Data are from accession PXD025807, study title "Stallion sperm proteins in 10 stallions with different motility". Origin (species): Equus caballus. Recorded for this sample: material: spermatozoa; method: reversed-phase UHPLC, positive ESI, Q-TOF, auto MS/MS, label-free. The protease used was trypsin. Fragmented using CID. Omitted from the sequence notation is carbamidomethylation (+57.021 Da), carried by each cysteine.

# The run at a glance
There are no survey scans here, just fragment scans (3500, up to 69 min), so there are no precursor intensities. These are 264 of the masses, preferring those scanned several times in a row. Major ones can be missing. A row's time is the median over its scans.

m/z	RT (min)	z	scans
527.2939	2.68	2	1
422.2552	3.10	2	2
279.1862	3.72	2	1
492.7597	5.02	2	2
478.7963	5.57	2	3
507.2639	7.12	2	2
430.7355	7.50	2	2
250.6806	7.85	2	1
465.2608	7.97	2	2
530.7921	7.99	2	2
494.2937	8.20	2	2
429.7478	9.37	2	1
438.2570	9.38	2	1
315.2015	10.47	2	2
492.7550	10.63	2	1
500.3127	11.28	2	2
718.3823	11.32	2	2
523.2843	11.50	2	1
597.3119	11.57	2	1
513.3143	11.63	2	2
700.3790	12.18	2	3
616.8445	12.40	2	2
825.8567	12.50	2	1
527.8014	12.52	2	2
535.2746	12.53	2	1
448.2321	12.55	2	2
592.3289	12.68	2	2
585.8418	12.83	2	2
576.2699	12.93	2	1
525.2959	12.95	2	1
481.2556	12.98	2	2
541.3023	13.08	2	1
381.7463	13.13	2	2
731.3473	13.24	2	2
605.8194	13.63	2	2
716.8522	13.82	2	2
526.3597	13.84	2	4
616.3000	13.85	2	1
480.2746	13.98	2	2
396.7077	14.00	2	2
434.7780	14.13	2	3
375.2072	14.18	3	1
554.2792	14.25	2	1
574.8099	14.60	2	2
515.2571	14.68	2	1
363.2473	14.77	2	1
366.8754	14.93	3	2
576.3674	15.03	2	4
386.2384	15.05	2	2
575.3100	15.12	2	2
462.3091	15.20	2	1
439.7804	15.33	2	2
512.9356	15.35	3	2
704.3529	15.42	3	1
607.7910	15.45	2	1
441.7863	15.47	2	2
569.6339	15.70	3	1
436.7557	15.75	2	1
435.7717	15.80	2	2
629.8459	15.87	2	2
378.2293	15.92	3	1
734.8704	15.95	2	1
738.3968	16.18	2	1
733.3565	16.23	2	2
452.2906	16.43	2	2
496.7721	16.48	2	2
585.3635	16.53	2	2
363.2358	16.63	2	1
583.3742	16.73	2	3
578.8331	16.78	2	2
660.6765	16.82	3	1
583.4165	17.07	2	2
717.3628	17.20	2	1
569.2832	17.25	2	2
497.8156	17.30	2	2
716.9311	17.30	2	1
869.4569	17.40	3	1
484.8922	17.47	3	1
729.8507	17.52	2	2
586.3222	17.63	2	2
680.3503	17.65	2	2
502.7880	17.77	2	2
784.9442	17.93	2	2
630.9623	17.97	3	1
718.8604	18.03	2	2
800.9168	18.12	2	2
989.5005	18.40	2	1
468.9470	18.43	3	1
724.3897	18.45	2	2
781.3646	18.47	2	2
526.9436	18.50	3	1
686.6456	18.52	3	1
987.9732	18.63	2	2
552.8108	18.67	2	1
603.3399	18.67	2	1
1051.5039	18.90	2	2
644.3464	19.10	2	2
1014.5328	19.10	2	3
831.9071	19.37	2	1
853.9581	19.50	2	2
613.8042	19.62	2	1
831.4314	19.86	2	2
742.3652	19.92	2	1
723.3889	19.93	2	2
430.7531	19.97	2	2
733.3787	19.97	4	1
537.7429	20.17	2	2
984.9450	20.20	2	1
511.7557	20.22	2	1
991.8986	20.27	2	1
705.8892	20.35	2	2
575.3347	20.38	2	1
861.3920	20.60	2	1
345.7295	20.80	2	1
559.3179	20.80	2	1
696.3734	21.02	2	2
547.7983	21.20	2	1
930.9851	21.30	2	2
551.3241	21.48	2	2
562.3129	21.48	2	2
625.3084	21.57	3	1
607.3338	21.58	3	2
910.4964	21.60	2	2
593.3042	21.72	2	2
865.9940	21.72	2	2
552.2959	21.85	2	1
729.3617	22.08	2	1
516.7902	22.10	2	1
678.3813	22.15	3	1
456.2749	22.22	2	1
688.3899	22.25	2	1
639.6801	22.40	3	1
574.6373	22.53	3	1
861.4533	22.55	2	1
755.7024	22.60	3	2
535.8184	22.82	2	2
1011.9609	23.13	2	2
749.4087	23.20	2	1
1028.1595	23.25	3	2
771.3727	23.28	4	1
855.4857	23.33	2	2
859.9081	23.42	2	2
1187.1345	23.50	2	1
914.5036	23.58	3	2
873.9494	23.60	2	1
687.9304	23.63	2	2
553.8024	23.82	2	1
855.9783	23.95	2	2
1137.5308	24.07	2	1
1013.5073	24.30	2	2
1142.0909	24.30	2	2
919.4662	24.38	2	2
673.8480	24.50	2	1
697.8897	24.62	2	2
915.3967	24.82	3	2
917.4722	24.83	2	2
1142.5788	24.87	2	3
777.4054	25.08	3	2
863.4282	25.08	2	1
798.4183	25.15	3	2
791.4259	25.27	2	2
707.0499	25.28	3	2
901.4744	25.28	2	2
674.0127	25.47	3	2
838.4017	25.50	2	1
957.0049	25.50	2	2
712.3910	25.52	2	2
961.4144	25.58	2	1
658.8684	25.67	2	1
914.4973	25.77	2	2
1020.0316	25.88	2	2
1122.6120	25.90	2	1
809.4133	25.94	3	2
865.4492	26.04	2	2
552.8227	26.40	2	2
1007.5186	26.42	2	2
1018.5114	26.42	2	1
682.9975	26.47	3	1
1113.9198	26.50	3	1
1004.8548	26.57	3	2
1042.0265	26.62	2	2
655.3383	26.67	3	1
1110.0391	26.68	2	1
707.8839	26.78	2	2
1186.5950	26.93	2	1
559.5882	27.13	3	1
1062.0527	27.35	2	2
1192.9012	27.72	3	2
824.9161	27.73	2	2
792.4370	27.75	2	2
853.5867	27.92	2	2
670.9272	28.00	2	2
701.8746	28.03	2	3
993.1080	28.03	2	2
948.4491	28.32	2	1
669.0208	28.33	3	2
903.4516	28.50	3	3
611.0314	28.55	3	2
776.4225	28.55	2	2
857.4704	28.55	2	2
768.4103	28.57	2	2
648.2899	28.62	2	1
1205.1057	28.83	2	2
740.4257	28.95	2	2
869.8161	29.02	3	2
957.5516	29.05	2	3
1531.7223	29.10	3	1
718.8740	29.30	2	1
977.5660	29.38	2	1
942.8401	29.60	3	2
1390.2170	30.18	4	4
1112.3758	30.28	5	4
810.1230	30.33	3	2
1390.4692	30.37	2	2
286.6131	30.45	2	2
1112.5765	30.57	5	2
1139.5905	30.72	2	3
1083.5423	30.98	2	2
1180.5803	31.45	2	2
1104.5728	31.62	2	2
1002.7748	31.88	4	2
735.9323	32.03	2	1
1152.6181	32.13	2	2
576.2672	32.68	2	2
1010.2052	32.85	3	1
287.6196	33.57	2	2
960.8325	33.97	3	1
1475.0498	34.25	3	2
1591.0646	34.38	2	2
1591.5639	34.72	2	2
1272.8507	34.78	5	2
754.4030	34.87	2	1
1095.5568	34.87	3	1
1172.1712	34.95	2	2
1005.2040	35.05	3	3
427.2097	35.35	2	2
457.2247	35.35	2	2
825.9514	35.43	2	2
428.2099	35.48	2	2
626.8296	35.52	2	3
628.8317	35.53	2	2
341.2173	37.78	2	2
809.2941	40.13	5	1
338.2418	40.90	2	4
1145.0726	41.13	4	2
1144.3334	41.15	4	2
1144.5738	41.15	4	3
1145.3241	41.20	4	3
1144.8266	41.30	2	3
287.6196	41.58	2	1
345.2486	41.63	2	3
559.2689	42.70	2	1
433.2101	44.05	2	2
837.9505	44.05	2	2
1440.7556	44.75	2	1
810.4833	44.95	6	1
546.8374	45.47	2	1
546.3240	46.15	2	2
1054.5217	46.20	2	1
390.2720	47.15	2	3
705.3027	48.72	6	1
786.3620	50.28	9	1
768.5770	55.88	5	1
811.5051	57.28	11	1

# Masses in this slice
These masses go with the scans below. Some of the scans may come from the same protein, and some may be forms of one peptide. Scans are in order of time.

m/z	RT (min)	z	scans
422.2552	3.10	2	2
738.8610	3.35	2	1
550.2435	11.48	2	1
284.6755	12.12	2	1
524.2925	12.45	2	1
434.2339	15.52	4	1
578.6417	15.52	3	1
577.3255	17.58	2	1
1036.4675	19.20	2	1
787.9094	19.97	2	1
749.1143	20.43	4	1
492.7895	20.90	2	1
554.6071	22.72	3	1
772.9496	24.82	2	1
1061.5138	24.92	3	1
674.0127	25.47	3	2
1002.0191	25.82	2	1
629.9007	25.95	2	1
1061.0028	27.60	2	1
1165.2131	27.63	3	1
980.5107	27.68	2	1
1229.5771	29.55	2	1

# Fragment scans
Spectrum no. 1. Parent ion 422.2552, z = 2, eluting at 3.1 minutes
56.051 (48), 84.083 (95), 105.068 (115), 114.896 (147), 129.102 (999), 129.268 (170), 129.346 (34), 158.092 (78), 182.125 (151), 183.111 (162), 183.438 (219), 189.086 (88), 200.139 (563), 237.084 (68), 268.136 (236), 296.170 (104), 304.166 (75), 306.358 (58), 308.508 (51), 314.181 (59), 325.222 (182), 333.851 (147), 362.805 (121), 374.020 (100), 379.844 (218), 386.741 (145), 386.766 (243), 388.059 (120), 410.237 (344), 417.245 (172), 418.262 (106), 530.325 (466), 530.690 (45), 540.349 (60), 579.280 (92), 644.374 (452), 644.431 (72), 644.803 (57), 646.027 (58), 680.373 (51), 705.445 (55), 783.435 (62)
Interpretation: AKNLIER, secure, 99%
Source protein: Zona pellucida binding protein (ZPBP, A0A3Q2GWC0)
Assignments: 158.092 [y1-NH3], 182.125 [b2-H2O], 183.111 [b2-NH3], 200.139 [b2], 296.170 [b3-H2O], 304.166 [y2], 314.181 [b3], 386.741 [y6(2+)], 410.237 [b4-NH3], 417.245 [y3], 530.325 [y4], 540.349 [b5], 644.374 [y5]

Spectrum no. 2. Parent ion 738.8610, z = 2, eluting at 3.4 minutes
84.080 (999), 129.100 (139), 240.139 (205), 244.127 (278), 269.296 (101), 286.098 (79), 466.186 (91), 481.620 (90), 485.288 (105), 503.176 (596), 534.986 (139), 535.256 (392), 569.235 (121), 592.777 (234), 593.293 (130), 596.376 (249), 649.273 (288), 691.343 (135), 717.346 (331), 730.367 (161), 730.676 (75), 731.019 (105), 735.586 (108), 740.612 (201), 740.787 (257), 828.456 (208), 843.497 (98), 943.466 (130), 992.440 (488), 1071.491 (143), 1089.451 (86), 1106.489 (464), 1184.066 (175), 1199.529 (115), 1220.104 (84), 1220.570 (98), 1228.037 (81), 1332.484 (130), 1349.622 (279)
Interpretation: KEINETIDGSENK, probable, 90%
Source protein: A-kinase anchoring protein 3 (AKAP3, A0A3Q2HIA1)
Assignments: 84.080 [imm K-NH3], 129.100 [y1-H2O], 244.127 [y2-NH3], 535.256 [b10-H2O(2+)], 649.273 [y6], 943.466 [b8], 992.440 [y9], 1089.451 [y10-NH3], 1106.489 [y10], 1199.529 [b11-NH3]

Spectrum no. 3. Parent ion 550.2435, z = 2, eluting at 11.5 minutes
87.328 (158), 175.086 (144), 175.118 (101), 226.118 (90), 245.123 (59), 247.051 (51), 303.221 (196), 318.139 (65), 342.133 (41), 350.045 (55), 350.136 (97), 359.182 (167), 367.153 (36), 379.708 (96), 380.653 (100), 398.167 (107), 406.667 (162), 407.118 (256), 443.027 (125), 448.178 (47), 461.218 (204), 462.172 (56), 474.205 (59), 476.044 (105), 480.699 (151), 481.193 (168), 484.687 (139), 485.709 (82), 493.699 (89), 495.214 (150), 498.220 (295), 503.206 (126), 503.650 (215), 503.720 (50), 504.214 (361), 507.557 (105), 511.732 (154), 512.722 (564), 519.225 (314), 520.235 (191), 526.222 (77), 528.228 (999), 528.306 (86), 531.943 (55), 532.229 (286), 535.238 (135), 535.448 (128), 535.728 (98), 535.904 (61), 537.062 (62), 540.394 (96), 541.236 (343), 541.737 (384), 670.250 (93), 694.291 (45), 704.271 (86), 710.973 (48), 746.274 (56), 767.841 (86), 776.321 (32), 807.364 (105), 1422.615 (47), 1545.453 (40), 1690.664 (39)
Interpretation: no reliable match

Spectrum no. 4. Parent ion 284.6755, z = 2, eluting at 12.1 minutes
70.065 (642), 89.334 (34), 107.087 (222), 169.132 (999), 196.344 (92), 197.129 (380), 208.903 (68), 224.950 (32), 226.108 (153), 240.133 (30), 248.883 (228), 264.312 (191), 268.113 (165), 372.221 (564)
Interpretation: no confident match

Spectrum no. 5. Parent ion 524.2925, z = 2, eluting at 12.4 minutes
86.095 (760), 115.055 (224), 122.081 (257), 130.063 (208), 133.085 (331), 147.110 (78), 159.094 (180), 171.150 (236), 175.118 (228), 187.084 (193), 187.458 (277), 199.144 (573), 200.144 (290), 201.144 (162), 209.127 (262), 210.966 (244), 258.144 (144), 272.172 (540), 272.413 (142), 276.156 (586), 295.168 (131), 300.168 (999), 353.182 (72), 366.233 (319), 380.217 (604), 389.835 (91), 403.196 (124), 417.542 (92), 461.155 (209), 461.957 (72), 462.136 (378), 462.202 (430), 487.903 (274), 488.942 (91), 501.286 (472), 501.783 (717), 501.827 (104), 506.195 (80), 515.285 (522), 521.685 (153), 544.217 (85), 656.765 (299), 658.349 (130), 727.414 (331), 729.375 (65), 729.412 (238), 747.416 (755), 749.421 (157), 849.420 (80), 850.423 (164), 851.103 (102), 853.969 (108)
Interpretation: WIKETIEK as its M+1 isotope, probable, 85%
Source protein: Kallikrein-1E2 (KLK1E2, Q6H321)
Assignments: 86.095 [imm L/I], 147.110 [y1], 258.144 [y2-H2O], 272.172 [a2], 276.156 [y2], 300.168 [b2], 515.285 [p-NH3(2+)], 658.349 [b5], 729.412 [y6-H2O], 747.416 [y6]

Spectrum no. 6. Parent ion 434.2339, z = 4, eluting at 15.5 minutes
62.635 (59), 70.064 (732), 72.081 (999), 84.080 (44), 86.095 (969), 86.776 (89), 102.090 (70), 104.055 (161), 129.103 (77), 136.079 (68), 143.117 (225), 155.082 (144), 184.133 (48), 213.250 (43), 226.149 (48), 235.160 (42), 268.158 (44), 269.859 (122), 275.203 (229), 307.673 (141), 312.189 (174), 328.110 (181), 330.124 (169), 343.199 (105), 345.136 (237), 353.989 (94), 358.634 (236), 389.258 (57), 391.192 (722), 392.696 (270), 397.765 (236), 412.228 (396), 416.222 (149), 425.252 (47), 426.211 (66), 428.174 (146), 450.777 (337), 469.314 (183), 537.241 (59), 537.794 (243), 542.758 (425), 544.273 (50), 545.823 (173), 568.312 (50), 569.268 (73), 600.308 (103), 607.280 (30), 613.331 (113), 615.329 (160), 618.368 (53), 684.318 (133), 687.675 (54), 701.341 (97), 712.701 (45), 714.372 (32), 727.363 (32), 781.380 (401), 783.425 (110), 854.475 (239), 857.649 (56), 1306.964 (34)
Interpretation: LLRDDVAAVPDDVHAK, probable, 90%
Source protein: Heat shock protein beta-9 (HSPB9, A0A9L0TKD9)
Assignments: 70.064 [imm P], 72.081 [imm V], 84.080 [imm K-NH3], 86.095 [imm L/I], 129.103 [y1-H2O], 328.110 [int. PDD], 330.124 [int. DDV], 391.192 [y7(2+)], 613.331 [b5], 684.318 [y6], 781.380 [y7], 783.425 [b7], 854.475 [b8]

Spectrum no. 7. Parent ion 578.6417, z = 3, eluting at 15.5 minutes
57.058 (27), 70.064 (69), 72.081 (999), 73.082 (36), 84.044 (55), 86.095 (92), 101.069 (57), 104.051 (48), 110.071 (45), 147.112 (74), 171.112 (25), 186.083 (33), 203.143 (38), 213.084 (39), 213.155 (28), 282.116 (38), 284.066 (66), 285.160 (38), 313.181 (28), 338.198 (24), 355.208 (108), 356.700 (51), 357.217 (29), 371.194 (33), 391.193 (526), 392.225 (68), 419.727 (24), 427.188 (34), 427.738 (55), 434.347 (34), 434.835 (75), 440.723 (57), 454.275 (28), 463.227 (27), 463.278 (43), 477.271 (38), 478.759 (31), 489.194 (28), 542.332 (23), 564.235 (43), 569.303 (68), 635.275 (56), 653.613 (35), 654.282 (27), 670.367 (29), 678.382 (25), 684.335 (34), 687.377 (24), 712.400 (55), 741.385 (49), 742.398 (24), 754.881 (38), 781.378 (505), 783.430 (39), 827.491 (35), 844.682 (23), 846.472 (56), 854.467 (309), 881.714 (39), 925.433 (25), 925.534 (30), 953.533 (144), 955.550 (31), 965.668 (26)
The same neutral mass as scan 6, at another charge and at about the same time. Recurring here: that scan's b7, b8, y7 and y7(2+).
Interpretation: LLRDDVAAVPDDVHAK, secure, 99%
Source protein: Heat shock protein beta-9 (HSPB9, A0A9L0TKD9)
Assignments: 70.064 [imm P], 72.081 [imm V], 86.095 [imm L/I], 110.071 [imm H], 147.112 [y1], 171.112 [int. VA], 213.084 [int. PD], 285.160 [y5(2+)], 355.208 [y3], 356.700 [b6(2+)], 391.193 [y7(2+)], 392.225 [b7(2+)], 427.738 [b8(2+)], 440.723 [y8(2+)], 454.275 [y4], 477.271 [b9(2+)], 564.235 [int. PDDVH], 569.303 [y5], 635.275 [int. PDDVHA], 684.335 [y6], 712.400 [b6], 781.378 [y7], 783.430 [b7], 854.467 [b8], 953.533 [b9]

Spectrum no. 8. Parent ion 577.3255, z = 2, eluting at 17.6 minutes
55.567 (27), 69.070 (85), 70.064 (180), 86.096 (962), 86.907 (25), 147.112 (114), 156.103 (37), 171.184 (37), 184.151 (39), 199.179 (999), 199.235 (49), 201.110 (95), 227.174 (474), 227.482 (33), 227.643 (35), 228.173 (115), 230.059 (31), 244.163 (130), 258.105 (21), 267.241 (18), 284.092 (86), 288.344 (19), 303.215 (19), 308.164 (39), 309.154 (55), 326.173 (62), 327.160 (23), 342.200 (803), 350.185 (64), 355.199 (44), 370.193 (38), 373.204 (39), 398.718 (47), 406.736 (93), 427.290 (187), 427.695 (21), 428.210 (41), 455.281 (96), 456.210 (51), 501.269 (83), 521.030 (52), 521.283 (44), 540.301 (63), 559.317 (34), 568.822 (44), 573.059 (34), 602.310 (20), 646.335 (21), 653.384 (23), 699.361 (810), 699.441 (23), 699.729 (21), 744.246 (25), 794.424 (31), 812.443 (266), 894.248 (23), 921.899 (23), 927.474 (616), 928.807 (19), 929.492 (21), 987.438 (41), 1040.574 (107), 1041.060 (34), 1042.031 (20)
Interpretation: ILDLPTQEPK, secure, 99%
Source protein: Kallikrein-1E2 (KLK1E2, Q6H321)
Assignments: 70.064 [imm P], 86.096 [imm L/I], 147.112 [y1], 199.179 [a2], 227.174 [b2], 244.163 [y2], 258.105 [int. QE], 342.200 [b3], 350.185 [y6(2+)], 355.199 [y3-H2O], 373.204 [y3], 427.290 [a4], 455.281 [b4], 501.269 [y4], 602.310 [y5], 653.384 [b6], 699.361 [y6], 812.443 [y7], 927.474 [y8]

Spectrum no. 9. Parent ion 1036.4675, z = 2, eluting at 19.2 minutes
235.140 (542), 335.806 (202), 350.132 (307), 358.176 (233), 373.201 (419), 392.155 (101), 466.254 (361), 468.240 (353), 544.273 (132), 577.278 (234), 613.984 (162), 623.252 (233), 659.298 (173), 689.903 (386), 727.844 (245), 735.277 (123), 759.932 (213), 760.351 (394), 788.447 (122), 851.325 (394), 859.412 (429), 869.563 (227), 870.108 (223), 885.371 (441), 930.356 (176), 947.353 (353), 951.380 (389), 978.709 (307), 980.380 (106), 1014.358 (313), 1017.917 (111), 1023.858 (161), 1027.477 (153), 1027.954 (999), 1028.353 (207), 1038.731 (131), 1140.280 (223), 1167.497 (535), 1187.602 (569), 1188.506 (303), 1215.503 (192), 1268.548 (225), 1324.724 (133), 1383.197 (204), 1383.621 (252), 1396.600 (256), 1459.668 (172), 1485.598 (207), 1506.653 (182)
Interpretation: none found

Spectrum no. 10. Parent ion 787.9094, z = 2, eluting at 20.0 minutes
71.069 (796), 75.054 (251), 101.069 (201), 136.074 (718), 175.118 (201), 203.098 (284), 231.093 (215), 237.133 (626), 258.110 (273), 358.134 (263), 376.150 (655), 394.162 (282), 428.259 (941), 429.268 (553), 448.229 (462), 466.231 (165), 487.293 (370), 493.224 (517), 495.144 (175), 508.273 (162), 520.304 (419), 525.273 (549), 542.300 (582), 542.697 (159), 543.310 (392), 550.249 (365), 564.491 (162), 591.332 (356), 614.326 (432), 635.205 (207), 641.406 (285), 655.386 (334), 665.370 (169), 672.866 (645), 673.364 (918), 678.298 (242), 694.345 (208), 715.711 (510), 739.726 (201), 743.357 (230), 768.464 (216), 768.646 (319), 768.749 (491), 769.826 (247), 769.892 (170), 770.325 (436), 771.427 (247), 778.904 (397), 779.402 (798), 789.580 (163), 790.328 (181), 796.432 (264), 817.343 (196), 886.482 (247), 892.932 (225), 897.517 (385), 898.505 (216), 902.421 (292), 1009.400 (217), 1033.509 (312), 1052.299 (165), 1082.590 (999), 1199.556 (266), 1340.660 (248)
Interpretation: ETYVGQELINPGVR, secure, 99%
Source protein: Actin-like protein 7A (ACTL7A, F6R304)
Assignments: 136.074 [imm Y], 175.118 [y1], 231.093 [b2], 376.150 [b3-H2O], 394.162 [b3], 428.259 [y4], 493.224 [b4], 525.273 [y5-NH3], 542.300 [y5], 550.249 [b5], 591.332 [y11(2+)], 655.386 [y6], 672.866 [y12(2+)], 673.364 [y12(2+) isotope], 678.298 [b6], 768.464 [y7], 778.904 [p-H2O(2+)], 779.402 [p-NH3(2+)], 790.328 [b7-NH3], 897.517 [y8], 902.421 [b8-H2O], 1033.509 [b9], 1082.590 [y10]

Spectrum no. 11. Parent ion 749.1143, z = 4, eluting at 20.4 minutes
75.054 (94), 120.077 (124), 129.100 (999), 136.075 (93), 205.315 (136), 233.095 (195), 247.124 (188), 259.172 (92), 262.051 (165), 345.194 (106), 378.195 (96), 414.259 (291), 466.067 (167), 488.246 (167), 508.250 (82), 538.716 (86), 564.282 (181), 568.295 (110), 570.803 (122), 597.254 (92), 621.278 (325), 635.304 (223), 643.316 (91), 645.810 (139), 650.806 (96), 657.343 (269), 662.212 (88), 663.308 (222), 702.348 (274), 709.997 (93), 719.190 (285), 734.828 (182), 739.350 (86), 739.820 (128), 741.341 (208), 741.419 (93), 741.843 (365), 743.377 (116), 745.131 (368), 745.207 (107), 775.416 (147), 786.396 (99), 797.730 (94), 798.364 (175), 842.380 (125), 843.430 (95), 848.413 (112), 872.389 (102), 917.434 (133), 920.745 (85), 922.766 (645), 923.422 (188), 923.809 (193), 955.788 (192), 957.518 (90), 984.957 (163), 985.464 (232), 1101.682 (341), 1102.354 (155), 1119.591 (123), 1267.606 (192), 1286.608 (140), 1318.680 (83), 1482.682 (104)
Interpretation: KVPATEHMIQYTLPDGQEIHLCQER, probable, 90%
Source protein: Actin-like protein 7A (ACTL7A, F6R304)
Assignments: 136.075 [imm Y], 568.295 [b10(2+)], 635.304 [y10(2+)], 741.341 [y12(2+)], 741.843 [y12(2+) isotope], 842.380 [y6], 848.413 [y14(2+)], 922.766 [y23(3+)], 955.788 [y24(3+)], 984.957 [y16-H2O(2+)], 985.464 [y16-NH3(2+)]

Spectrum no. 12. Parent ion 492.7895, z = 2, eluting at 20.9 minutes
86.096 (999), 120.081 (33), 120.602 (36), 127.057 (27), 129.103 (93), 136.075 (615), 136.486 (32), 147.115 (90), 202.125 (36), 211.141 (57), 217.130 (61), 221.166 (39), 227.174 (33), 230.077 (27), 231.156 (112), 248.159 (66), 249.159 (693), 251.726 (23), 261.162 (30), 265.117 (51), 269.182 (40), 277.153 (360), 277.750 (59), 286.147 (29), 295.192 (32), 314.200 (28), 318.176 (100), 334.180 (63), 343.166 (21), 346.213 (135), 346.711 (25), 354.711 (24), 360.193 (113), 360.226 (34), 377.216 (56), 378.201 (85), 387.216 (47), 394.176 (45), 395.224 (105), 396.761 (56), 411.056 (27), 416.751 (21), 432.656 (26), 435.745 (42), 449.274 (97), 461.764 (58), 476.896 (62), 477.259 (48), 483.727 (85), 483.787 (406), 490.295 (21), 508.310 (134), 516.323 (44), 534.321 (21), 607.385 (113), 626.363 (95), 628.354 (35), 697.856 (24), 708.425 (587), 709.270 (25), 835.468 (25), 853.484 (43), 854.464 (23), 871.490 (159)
Interpretation: LYTVIFTK, secure, 99%
Source protein: A-kinase anchoring protein 3 (AKAP3, A0A3Q2HIA1)
Assignments: 86.096 [imm L/I], 120.081 [imm F], 129.103 [y1-H2O], 136.075 [imm Y], 147.115 [y1], 248.159 [y2], 249.159 [a2], 265.117 [int. YT], 277.153 [b2], 295.192 [y5-H2O(2+)], 354.711 [y6(2+)], 360.193 [b3-H2O], 360.226 [int. VIF], 377.216 [y3-H2O], 378.201 [b3], 395.224 [y3], 483.787 [p-H2O(2+)], 490.295 [y4-H2O], 508.310 [y4], 607.385 [y5], 708.425 [y6], 853.484 [y7-H2O], 854.464 [y7-NH3], 871.490 [y7]

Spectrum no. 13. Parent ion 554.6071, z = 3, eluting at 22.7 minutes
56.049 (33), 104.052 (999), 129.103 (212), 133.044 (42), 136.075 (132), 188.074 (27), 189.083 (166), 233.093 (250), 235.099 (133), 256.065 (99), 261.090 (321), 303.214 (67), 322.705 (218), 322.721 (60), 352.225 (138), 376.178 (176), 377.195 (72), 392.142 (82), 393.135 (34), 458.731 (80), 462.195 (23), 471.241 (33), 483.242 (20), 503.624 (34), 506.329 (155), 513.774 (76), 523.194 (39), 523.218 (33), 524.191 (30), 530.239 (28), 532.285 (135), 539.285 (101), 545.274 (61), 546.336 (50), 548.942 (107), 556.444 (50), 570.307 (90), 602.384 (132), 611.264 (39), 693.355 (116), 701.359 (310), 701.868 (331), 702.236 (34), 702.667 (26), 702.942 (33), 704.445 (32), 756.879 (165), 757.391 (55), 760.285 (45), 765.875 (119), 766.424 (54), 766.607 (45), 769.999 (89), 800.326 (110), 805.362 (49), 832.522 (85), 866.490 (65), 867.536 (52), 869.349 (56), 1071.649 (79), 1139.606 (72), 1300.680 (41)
Interpretation: MEFDICYTSVLKR, probable, 90%
Source protein: Phosphoglycerate mutase (PGAM2, A0A9L0SBP2)
Assignments: 104.052 [imm M], 133.044 [imm C(cam)], 136.075 [imm Y], 233.093 [a2], 261.090 [b2], 303.214 [y2], 352.225 [y6(2+)], 392.142 [int. EFD], 513.774 [y8(2+)], 523.194 [b4], 570.307 [y9(2+)], 602.384 [y5], 701.359 [y11(2+)], 756.879 [y12-H2O(2+)], 765.875 [y12(2+)], 866.490 [y7], 1139.606 [y9]

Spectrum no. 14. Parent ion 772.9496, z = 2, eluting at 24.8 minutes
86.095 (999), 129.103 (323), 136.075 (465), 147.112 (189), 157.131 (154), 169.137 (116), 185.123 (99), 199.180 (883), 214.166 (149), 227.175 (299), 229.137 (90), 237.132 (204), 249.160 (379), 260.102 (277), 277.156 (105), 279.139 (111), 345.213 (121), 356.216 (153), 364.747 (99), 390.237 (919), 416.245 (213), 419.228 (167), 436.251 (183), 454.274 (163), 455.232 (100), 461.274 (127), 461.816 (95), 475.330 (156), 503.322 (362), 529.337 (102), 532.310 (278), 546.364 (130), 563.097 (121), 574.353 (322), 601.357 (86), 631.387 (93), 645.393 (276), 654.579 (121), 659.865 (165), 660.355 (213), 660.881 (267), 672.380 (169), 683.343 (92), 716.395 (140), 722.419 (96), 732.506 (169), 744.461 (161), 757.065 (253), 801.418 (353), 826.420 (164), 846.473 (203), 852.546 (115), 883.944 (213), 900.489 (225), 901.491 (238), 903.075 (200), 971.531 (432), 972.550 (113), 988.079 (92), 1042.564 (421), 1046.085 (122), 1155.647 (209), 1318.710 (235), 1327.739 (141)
Interpretation: IIYIAAVEAFHVAK, probable, 90%
Source protein: Mitochondria-eating protein (SPATA18, A0A3Q2GWW7)
Assignments: 86.095 [imm L/I], 129.103 [y1-H2O], 136.075 [imm Y], 147.112 [y1], 199.180 [a2], 227.175 [b2], 237.132 [int. HV], 249.160 [int. IY-CO], 277.156 [int. IY], 390.237 [b3], 419.228 [int. YIAA], 454.274 [y4], 461.274 [int. IYIA], 475.330 [a4], 503.322 [b4], 546.364 [a5], 574.353 [b5], 645.393 [b6], 659.865 [y12(2+)], 672.380 [y6], 716.395 [y13(2+)], 744.461 [b7], 801.418 [y7], 900.489 [y8], 901.491 [y8 isotope], 971.531 [y9], 1042.564 [y10], 1155.647 [y11], 1318.710 [y12], 1327.739 [b12]

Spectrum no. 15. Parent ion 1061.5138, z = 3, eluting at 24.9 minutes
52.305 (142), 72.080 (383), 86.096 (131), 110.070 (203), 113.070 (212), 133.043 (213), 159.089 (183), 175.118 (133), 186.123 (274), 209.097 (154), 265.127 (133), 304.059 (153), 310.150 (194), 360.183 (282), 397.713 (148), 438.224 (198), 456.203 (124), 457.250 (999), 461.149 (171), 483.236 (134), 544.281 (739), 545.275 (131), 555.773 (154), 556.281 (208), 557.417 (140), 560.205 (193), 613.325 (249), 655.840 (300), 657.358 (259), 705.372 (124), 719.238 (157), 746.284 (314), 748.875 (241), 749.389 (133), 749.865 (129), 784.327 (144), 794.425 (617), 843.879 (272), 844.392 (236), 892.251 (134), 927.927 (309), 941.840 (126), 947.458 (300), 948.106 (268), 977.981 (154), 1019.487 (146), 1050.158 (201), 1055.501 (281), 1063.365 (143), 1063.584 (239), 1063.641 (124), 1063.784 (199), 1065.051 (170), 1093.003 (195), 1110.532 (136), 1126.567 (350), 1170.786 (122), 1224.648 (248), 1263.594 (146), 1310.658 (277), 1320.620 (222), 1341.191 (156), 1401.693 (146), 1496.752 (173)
Interpretation: GAVDCGWGKPISESLESVSLGCVHISPANR, probable, 90%
Source protein: Sperm acrosome associated 1 (SPACA1, A0A9L0SUM9)
Assignments: 72.080 [imm V], 86.096 [imm L/I], 110.070 [imm H], 133.043 [imm C(cam)], 159.089 [imm W], 175.118 [y1], 186.123 [int. GK], 397.713 [y7(2+)], 457.250 [y4], 544.281 [y5], 555.773 [y10(2+)], 560.205 [b6], 655.840 [y12(2+)], 657.358 [y6], 705.372 [y13(2+)], 746.284 [b7], 748.875 [y14(2+)], 794.425 [y7], 843.879 [b16(2+)], 927.927 [b18-H2O(2+)], 977.981 [y18(2+)], 1055.501 [p-H2O(3+)], 1110.532 [y10], 1126.567 [y21(2+)], 1263.594 [b24(2+)], 1310.658 [y12], 1496.752 [y14]

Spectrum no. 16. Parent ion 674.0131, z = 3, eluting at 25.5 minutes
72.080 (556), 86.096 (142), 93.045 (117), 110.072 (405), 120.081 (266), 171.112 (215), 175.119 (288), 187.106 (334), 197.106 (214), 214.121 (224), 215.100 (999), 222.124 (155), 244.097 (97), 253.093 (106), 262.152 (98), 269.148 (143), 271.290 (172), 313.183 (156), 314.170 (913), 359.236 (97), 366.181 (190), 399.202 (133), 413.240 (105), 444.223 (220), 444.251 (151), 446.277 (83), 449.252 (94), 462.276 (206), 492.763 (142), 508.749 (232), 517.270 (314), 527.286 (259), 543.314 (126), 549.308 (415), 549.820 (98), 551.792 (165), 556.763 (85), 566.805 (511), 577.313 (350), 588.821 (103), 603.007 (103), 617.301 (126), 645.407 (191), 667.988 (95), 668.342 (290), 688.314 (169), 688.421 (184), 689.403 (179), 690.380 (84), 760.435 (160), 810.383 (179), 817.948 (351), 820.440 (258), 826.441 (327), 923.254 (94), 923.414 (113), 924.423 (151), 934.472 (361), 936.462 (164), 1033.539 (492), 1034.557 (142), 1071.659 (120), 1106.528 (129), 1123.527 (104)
Interpretation: YLRPYDDISHDLMLLR, probable, 90%
Source protein: Kallikrein-1E2 (KLK1E2, Q6H321)
Assignments: 86.096 [imm L/I], 110.072 [imm H], 175.119 [y1], 449.252 [y7(2+)], 492.763 [y8(2+)], 549.308 [y9(2+)], 645.407 [y5], 668.342 [p-NH3(3+)], 688.314 [b11(2+)], 760.435 [y6], 810.383 [b13(2+)], 923.414 [b7], 1106.528 [b9-NH3], 1123.527 [b9]

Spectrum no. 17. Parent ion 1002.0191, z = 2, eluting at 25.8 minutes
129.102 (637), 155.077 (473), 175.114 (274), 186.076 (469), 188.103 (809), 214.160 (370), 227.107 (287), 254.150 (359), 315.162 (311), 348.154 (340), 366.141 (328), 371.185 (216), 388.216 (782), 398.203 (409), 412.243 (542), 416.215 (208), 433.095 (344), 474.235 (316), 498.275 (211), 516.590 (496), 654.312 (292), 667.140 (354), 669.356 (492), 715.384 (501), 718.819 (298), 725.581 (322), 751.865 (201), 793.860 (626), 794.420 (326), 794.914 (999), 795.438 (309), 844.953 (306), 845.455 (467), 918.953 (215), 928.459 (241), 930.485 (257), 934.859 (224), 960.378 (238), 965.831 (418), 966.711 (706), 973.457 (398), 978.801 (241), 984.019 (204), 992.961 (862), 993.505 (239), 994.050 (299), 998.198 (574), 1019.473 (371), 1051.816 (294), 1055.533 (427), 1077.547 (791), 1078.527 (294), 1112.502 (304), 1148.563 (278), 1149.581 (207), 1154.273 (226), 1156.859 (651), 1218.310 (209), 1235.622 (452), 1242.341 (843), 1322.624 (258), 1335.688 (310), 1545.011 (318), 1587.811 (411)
Interpretation: LSNTPGVVSAFSTIMSVHR, probable, 90%
Source protein: ATP synthase peripheral stalk subunit OSCP, mitochondrial (ATP5PO, A0A9L0SXV8)
Assignments: 315.162 [b3], 398.203 [b4-H2O], 416.215 [b4], 498.275 [y4], 669.356 [b7], 794.420 [y15(2+)], 844.953 [y16(2+)], 845.455 [y16(2+) isotope], 930.485 [y8], 993.505 [p-NH3(2+)], 1055.533 [b11-H2O], 1077.547 [y9], 1235.622 [y11], 1587.811 [y15]

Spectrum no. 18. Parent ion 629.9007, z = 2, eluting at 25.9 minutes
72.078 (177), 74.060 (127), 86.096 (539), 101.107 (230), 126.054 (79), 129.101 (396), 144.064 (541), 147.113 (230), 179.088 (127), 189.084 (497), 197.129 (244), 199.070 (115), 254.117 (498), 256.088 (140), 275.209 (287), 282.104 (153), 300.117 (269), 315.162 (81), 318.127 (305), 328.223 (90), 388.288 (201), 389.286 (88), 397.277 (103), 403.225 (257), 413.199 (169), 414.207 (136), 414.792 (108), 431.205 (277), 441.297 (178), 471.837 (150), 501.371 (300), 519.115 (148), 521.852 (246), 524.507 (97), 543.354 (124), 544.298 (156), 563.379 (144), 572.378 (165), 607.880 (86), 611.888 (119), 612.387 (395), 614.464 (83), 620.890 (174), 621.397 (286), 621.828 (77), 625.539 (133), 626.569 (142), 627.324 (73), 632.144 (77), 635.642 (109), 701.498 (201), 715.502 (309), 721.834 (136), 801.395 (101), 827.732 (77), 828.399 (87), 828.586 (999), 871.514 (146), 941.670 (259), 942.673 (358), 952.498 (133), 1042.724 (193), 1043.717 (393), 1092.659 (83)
Interpretation: DTTIITILLKK, secure, 99%
Source protein: A-kinase anchoring protein 3 (AKAP3, A0A3Q2HIA1)
Assignments: 74.060 [imm T], 86.096 [imm L/I], 101.107 [imm K], 129.101 [y1-H2O], 147.113 [y1], 189.084 [a2], 199.070 [b2-H2O], 275.209 [y2], 300.117 [b3-H2O], 318.127 [b3], 328.223 [int. TII], 388.288 [y3], 413.199 [b4-H2O], 414.792 [y7(2+)], 431.205 [b4], 501.371 [y4], 521.852 [y9(2+)], 544.298 [b5], 563.379 [y10-H2O(2+)], 572.378 [y10(2+)], 614.464 [y5], 620.890 [p-H2O(2+)], 621.397 [p-NH3(2+)], 627.324 [b6-H2O], 715.502 [y6], 828.586 [y7], 871.514 [b8], 941.670 [y8], 1042.724 [y9]

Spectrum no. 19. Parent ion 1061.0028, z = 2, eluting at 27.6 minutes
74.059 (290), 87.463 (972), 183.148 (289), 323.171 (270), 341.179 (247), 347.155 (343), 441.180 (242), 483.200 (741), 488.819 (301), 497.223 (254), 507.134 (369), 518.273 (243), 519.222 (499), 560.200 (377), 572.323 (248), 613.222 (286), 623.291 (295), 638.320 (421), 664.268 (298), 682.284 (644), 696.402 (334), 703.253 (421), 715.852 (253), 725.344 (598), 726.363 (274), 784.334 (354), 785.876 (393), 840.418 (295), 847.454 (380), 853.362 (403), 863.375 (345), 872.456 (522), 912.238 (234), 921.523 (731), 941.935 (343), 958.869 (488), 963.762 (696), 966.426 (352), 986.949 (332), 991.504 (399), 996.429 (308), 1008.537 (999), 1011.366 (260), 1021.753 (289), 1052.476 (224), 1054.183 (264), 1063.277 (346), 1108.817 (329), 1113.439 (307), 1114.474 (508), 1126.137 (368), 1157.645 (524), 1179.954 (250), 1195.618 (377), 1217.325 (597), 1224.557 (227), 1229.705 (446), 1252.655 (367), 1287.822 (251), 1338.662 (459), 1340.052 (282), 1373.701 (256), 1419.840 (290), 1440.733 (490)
Interpretation: LGSTCYTSGWGLISTFTNR, probable, 90%
Source protein: Kallikrein-1E2 (KLK1E2, Q6H321)
Assignments: 74.059 [imm T], 341.179 [b4-H2O], 519.222 [b5], 638.320 [y5], 664.268 [b6-H2O], 682.284 [b6], 725.344 [y6], 991.504 [y9-NH3], 1008.537 [y9], 1052.476 [p-NH3(2+)], 1113.439 [b10], 1338.662 [y12]

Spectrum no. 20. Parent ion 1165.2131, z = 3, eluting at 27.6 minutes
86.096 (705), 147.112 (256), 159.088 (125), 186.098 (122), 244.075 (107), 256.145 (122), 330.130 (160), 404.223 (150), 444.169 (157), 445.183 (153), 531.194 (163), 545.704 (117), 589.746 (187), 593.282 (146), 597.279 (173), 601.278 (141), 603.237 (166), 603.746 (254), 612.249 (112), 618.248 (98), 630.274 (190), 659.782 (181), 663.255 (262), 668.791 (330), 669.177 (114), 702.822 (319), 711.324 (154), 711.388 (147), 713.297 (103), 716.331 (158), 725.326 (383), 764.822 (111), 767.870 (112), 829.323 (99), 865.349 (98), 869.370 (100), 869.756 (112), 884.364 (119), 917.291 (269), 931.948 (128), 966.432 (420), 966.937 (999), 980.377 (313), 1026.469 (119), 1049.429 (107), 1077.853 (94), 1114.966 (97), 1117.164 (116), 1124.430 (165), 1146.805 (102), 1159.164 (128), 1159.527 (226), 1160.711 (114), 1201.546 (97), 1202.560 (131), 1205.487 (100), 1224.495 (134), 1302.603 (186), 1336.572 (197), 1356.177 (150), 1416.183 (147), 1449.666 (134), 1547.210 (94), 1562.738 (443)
Interpretation: TYHTCTTDGSVLLIPWCSVTPDYDLHGAWK, probable, 90%
Source protein: Fibronectin type-II domain-containing protein (LOC100070087, A0A3Q2HNU3)
Assignments: 86.096 [imm L/I], 147.112 [y1], 159.088 [imm W], 404.223 [y3], 444.169 [int. PWC], 531.194 [int. PWCS], 601.278 [y10(2+)], 603.237 [b11-H2O(2+)], 612.249 [b11(2+)], 659.782 [b12-H2O(2+)], 663.255 [b5], 668.791 [b12(2+)], 711.388 [y6], 716.331 [b13-H2O(2+)], 725.326 [b13(2+)], 865.349 [b7], 966.432 [y16(2+)], 980.377 [b8], 1124.430 [b10], 1159.527 [p-NH3(3+)], 1201.546 [y10], 1205.487 [b11-H2O], 1302.603 [y11], 1336.572 [b12], 1416.183 [y25(2+)], 1449.666 [b13], 1562.738 [b14]

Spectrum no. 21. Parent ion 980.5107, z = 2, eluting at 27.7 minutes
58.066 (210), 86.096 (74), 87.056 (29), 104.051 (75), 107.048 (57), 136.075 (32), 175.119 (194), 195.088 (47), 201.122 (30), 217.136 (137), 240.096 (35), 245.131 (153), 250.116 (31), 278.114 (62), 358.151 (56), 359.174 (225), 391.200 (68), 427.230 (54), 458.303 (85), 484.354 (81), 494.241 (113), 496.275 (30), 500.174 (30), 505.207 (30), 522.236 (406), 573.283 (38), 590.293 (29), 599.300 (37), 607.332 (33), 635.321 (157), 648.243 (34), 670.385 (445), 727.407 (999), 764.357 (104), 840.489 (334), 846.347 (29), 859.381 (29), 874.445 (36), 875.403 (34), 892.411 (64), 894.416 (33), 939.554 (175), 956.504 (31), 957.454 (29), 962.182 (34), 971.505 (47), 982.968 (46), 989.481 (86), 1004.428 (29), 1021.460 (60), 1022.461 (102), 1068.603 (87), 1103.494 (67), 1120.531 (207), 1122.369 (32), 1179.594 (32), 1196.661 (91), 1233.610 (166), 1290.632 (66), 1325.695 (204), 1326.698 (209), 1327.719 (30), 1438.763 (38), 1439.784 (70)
Interpretation: MLNYIEQEVIGPDGLIR, secure, 99%
Source protein: Rhophilin associated tail protein 1 (ROPN1, F6VE27)
Assignments: 86.096 [imm L/I], 104.051 [imm M], 136.075 [imm Y], 175.119 [y1], 217.136 [a2], 245.131 [b2], 250.116 [int. NY-CO], 278.114 [int. NY], 359.174 [b3], 458.303 [y4], 494.241 [a4], 496.275 [int. PDGLI], 505.207 [b4-NH3], 522.236 [b4], 635.321 [b5], 670.385 [y6], 727.407 [y7], 764.357 [b6], 840.489 [y8], 875.403 [b7-NH3], 892.411 [b7], 939.554 [y9], 971.505 [p-H2O(2+)], 1004.428 [b8-NH3], 1021.460 [b8], 1068.603 [y10], 1103.494 [b9-NH3], 1120.531 [b9], 1196.661 [y11], 1233.610 [b10], 1290.632 [b11], 1325.695 [y12], 1326.698 [y12 isotope], 1438.763 [y13]

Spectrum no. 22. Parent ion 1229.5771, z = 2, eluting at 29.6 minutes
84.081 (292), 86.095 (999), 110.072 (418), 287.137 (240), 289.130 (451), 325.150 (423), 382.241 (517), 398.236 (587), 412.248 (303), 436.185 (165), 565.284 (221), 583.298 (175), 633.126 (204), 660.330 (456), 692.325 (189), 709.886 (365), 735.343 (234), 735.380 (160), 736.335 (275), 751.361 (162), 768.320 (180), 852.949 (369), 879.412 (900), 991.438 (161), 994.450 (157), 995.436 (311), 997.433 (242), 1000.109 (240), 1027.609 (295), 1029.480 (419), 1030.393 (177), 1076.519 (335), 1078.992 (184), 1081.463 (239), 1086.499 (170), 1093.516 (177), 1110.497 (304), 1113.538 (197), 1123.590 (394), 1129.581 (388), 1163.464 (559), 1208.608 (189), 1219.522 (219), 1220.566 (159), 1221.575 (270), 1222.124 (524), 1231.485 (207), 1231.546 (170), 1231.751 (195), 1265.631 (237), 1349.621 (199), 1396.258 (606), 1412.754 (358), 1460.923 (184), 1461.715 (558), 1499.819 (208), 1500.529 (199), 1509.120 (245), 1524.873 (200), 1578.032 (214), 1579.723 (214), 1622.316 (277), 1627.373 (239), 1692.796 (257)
Interpretation: (ac)-MLNPHMLDSPAVIFDNGSGLCK, probable, 90%
Source protein: Actin related protein T2 (ACTRT2, F7DVW3)
Assignments: 84.081 [imm K-NH3], 86.095 [imm L/I], 110.072 [imm H], 287.137 [b2], 289.130 [y2-H2O], 735.343 [y7], 879.412 [b7], 991.438 [b18(2+)], 994.450 [b8], 997.433 [y9], 1029.480 [y19(2+)], 1076.519 [b20(2+)], 1081.463 [b9], 1086.499 [y20(2+)], 1093.516 [y10-NH3], 1110.497 [y10], 1220.566 [p-H2O(2+)], 1231.546 [b11-H2O], 1461.715 [b13], 1579.723 [y15], 1692.796 [y16]

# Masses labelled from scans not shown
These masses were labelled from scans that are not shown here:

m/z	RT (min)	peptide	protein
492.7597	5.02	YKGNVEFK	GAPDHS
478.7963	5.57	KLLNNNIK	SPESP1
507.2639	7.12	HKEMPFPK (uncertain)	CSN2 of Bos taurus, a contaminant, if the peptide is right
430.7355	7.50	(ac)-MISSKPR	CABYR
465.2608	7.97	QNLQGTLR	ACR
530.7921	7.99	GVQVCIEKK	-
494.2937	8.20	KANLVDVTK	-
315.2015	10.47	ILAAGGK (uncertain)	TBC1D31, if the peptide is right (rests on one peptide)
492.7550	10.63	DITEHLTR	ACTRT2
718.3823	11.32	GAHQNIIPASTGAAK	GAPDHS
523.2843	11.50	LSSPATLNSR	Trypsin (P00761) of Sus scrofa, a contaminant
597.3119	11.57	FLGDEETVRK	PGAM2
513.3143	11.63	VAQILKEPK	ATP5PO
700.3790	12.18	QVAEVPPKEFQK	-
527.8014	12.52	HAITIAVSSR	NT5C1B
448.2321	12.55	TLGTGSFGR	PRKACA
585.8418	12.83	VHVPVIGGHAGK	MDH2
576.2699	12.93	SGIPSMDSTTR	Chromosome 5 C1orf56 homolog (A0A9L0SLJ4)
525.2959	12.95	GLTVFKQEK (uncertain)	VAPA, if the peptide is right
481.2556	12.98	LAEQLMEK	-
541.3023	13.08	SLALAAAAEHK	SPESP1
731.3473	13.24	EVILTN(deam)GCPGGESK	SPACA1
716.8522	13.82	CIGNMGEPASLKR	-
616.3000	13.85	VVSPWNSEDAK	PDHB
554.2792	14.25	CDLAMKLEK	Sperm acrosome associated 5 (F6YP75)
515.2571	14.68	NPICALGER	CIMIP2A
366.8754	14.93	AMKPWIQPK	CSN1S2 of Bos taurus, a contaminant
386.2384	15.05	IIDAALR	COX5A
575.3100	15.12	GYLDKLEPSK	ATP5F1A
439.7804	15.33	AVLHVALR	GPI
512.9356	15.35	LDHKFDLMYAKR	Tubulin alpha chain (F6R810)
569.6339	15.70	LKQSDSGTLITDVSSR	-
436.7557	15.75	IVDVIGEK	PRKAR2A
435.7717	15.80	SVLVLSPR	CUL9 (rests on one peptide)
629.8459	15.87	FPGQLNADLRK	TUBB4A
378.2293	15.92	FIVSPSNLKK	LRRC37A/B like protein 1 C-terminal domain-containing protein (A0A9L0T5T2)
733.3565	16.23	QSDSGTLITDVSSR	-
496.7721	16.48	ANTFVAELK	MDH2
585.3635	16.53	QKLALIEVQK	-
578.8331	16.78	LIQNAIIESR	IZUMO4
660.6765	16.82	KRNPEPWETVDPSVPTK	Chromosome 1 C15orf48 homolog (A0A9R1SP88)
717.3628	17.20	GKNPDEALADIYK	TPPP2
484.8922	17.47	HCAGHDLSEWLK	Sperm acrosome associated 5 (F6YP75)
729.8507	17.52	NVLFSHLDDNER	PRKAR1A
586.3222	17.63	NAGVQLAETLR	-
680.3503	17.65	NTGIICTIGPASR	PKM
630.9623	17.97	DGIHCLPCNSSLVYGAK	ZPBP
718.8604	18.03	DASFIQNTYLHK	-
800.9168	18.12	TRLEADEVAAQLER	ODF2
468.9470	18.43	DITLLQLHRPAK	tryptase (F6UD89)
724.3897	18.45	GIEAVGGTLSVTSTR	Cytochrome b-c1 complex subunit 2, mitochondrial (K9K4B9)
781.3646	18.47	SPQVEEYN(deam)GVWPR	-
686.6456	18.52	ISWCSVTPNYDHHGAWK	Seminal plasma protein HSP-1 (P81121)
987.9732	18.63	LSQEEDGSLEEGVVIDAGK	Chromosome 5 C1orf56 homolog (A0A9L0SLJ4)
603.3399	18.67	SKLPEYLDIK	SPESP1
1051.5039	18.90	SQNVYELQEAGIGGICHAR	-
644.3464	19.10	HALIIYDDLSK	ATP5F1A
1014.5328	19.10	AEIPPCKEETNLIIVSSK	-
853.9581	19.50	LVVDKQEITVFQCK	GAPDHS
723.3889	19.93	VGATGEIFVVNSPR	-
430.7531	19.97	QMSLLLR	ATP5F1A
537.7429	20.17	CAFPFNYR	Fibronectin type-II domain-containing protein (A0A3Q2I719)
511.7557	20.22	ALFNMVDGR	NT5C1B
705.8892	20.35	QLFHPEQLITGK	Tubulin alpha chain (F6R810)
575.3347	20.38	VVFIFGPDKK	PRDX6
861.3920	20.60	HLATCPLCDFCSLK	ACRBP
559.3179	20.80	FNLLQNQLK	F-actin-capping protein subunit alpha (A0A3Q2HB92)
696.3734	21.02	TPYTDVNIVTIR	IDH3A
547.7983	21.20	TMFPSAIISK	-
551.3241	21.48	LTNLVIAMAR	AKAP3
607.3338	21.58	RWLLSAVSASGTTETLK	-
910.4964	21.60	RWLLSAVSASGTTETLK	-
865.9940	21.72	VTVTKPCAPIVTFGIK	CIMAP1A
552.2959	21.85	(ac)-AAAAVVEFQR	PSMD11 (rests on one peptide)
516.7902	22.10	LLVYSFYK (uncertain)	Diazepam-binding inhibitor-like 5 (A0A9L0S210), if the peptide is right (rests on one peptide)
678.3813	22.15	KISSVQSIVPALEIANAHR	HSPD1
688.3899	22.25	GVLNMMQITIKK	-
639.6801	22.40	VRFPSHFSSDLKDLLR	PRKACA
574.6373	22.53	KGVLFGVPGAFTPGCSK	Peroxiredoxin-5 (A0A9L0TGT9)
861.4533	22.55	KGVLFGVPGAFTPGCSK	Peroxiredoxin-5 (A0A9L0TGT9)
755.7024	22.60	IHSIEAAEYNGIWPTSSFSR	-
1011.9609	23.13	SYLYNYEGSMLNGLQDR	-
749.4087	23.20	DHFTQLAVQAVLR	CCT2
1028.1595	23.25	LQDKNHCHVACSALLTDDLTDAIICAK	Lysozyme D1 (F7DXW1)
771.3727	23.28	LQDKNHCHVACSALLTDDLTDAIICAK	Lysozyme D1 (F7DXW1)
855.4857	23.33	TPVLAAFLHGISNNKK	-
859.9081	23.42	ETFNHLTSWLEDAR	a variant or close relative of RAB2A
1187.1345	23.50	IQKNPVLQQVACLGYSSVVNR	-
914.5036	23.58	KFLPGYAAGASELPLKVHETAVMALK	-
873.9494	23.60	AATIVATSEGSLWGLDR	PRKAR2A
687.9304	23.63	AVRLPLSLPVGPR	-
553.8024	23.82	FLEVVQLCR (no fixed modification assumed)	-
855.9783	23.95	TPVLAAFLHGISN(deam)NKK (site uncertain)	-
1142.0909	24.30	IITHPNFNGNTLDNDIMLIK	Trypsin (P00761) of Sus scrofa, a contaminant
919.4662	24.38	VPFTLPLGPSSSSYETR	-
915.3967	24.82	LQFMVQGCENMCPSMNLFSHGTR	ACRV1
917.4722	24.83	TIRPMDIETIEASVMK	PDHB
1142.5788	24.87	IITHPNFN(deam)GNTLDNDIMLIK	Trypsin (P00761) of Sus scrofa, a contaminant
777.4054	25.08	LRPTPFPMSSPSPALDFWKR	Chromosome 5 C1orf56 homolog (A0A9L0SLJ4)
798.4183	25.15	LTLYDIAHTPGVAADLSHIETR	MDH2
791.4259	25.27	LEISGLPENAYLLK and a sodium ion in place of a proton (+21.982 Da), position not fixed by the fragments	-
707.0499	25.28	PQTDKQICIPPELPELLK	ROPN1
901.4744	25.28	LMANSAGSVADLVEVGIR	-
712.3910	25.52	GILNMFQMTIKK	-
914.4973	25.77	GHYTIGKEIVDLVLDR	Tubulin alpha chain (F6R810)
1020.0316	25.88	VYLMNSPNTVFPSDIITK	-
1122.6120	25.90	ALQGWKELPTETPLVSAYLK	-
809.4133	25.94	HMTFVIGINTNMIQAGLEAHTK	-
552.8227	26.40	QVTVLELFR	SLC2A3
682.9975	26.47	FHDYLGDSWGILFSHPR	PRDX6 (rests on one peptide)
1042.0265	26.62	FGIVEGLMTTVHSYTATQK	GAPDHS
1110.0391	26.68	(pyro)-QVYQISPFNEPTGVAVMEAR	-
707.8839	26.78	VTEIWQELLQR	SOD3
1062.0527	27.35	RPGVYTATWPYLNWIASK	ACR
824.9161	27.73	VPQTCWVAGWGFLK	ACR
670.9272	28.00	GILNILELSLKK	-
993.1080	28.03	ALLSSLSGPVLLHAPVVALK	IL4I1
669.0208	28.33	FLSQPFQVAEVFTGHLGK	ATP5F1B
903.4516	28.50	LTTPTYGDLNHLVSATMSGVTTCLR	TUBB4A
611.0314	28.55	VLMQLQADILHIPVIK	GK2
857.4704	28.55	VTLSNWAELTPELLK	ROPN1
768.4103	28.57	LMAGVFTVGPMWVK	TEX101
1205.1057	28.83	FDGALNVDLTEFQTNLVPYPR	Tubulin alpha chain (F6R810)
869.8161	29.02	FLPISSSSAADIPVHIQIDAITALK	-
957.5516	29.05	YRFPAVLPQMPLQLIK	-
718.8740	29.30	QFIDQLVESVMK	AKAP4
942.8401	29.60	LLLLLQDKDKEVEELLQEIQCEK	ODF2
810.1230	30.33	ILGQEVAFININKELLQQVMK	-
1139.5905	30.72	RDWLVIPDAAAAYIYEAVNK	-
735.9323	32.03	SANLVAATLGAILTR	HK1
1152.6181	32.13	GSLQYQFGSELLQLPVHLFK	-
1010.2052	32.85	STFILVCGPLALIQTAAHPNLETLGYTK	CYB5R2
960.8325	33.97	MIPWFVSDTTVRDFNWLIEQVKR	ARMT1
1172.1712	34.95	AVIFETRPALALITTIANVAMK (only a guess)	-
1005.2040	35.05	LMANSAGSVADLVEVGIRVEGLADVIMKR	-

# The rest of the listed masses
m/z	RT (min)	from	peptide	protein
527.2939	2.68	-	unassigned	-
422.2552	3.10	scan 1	AKNLIER	ZPBP
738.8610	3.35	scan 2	KEINETIDGSENK	AKAP3
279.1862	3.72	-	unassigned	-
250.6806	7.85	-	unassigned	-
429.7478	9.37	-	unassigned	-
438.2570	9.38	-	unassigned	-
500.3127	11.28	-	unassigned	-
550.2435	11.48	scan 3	unassigned	-
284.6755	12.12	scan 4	unassigned	-
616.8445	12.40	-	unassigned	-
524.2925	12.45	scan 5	WIKETIEK as its M+1 isotope	KLK1E2
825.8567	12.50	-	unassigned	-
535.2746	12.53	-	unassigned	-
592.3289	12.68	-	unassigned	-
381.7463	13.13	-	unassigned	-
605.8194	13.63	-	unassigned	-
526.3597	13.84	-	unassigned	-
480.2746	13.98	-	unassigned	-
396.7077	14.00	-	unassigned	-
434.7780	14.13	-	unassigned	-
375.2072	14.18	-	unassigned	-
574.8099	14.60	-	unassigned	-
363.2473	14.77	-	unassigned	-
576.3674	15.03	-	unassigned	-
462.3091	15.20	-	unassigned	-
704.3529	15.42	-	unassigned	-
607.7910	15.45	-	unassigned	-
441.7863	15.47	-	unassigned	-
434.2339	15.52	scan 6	LLRDDVAAVPDDVHAK	HSPB9
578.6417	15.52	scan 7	LLRDDVAAVPDDVHAK	HSPB9
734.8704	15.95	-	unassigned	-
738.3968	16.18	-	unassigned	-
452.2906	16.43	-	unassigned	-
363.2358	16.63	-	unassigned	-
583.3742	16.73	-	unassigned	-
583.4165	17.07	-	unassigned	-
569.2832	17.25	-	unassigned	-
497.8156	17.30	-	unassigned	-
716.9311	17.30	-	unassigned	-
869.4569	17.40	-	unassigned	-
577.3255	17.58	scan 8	ILDLPTQEPK	KLK1E2
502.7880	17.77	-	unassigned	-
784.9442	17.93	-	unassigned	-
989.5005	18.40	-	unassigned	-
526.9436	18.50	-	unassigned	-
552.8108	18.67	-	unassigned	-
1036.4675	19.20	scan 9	unassigned	-
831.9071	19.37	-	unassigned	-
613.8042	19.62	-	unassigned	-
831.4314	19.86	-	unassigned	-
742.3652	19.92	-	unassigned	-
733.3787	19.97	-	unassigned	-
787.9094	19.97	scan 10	ETYVGQELINPGVR	ACTL7A
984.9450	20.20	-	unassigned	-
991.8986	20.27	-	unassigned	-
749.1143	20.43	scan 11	KVPATEHMIQYTLPDGQEIHLCQER	ACTL7A
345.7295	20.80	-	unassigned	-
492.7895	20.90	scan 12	LYTVIFTK	AKAP3
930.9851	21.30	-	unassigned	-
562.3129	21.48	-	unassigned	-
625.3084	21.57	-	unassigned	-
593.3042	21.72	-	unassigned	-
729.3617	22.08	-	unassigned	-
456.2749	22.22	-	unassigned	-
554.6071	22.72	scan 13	MEFDICYTSVLKR	PGAM2
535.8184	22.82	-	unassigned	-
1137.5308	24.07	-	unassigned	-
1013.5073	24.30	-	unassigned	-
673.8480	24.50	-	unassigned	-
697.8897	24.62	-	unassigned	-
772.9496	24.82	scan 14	IIYIAAVEAFHVAK	SPATA18
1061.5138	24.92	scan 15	GAVDCGWGKPISESLESVSLGCVHISPANR	SPACA1
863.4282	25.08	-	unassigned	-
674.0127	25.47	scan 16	YLRPYDDISHDLMLLR	KLK1E2
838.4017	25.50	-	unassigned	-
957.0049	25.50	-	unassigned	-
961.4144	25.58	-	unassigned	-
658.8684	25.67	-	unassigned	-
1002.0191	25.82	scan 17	LSNTPGVVSAFSTIMSVHR	ATP5PO
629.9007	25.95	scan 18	DTTIITILLKK	AKAP3
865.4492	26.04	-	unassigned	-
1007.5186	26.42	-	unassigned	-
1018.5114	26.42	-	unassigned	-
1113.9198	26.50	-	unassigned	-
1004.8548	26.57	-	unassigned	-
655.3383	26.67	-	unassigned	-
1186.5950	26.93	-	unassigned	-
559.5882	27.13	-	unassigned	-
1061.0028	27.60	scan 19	LGSTCYTSGWGLISTFTNR	KLK1E2
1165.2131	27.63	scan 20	TYHTCTTDGSVLLIPWCSVTPDYDLHGAWK	Fibronectin type-II domain-containing protein (A0A3Q2HNU3)
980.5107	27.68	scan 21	MLNYIEQEVIGPDGLIR	ROPN1
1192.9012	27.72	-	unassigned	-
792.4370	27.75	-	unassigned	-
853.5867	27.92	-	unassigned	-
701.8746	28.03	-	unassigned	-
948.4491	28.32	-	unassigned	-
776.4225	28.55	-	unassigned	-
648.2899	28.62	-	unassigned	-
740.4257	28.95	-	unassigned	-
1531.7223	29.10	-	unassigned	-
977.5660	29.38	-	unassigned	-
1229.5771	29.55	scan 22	(ac)-MLNPHMLDSPAVIFDNGSGLCK	ACTRT2
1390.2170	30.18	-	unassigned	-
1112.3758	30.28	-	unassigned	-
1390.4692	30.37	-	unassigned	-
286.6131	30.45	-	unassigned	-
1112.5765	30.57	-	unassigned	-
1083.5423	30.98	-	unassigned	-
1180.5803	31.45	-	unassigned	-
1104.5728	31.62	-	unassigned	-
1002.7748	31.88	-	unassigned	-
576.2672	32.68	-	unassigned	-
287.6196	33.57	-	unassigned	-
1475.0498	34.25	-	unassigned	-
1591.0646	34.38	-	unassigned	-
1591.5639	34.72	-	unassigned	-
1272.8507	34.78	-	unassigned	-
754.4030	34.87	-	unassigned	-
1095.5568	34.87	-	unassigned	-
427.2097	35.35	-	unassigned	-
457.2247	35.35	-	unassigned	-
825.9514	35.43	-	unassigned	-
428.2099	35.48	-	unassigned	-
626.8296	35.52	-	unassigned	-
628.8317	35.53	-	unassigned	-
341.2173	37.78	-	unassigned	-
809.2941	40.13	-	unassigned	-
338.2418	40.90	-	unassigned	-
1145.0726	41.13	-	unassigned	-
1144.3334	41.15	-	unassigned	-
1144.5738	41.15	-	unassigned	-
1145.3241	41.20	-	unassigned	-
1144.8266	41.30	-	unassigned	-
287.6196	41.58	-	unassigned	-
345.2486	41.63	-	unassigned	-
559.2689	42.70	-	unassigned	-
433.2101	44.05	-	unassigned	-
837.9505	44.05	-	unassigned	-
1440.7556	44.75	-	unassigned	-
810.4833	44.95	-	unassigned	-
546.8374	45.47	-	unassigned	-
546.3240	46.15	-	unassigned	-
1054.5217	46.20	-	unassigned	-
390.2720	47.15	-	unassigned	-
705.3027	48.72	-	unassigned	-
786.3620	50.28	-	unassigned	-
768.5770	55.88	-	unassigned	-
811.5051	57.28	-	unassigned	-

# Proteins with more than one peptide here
- Scans 2, 12 and 18: 3 peptides of A-kinase anchoring protein 3 (AKAP3, A0A3Q2HIA1). These scans cover residues 149-161, 318-328 and 389-396 of its 861 residues.
- Scans 5, 8, 16 and 19: 4 peptides of Kallikrein-1E2 (KLK1E2, Q6H321). These scans cover residues 110-125, 138-166 and 252-259 of its 261 residues.
- Scans 10 and 11: 2 peptides of Actin-like protein 7A (ACTL7A, F6R304). These scans cover residues 128-141 and 304-328 of its 448 residues.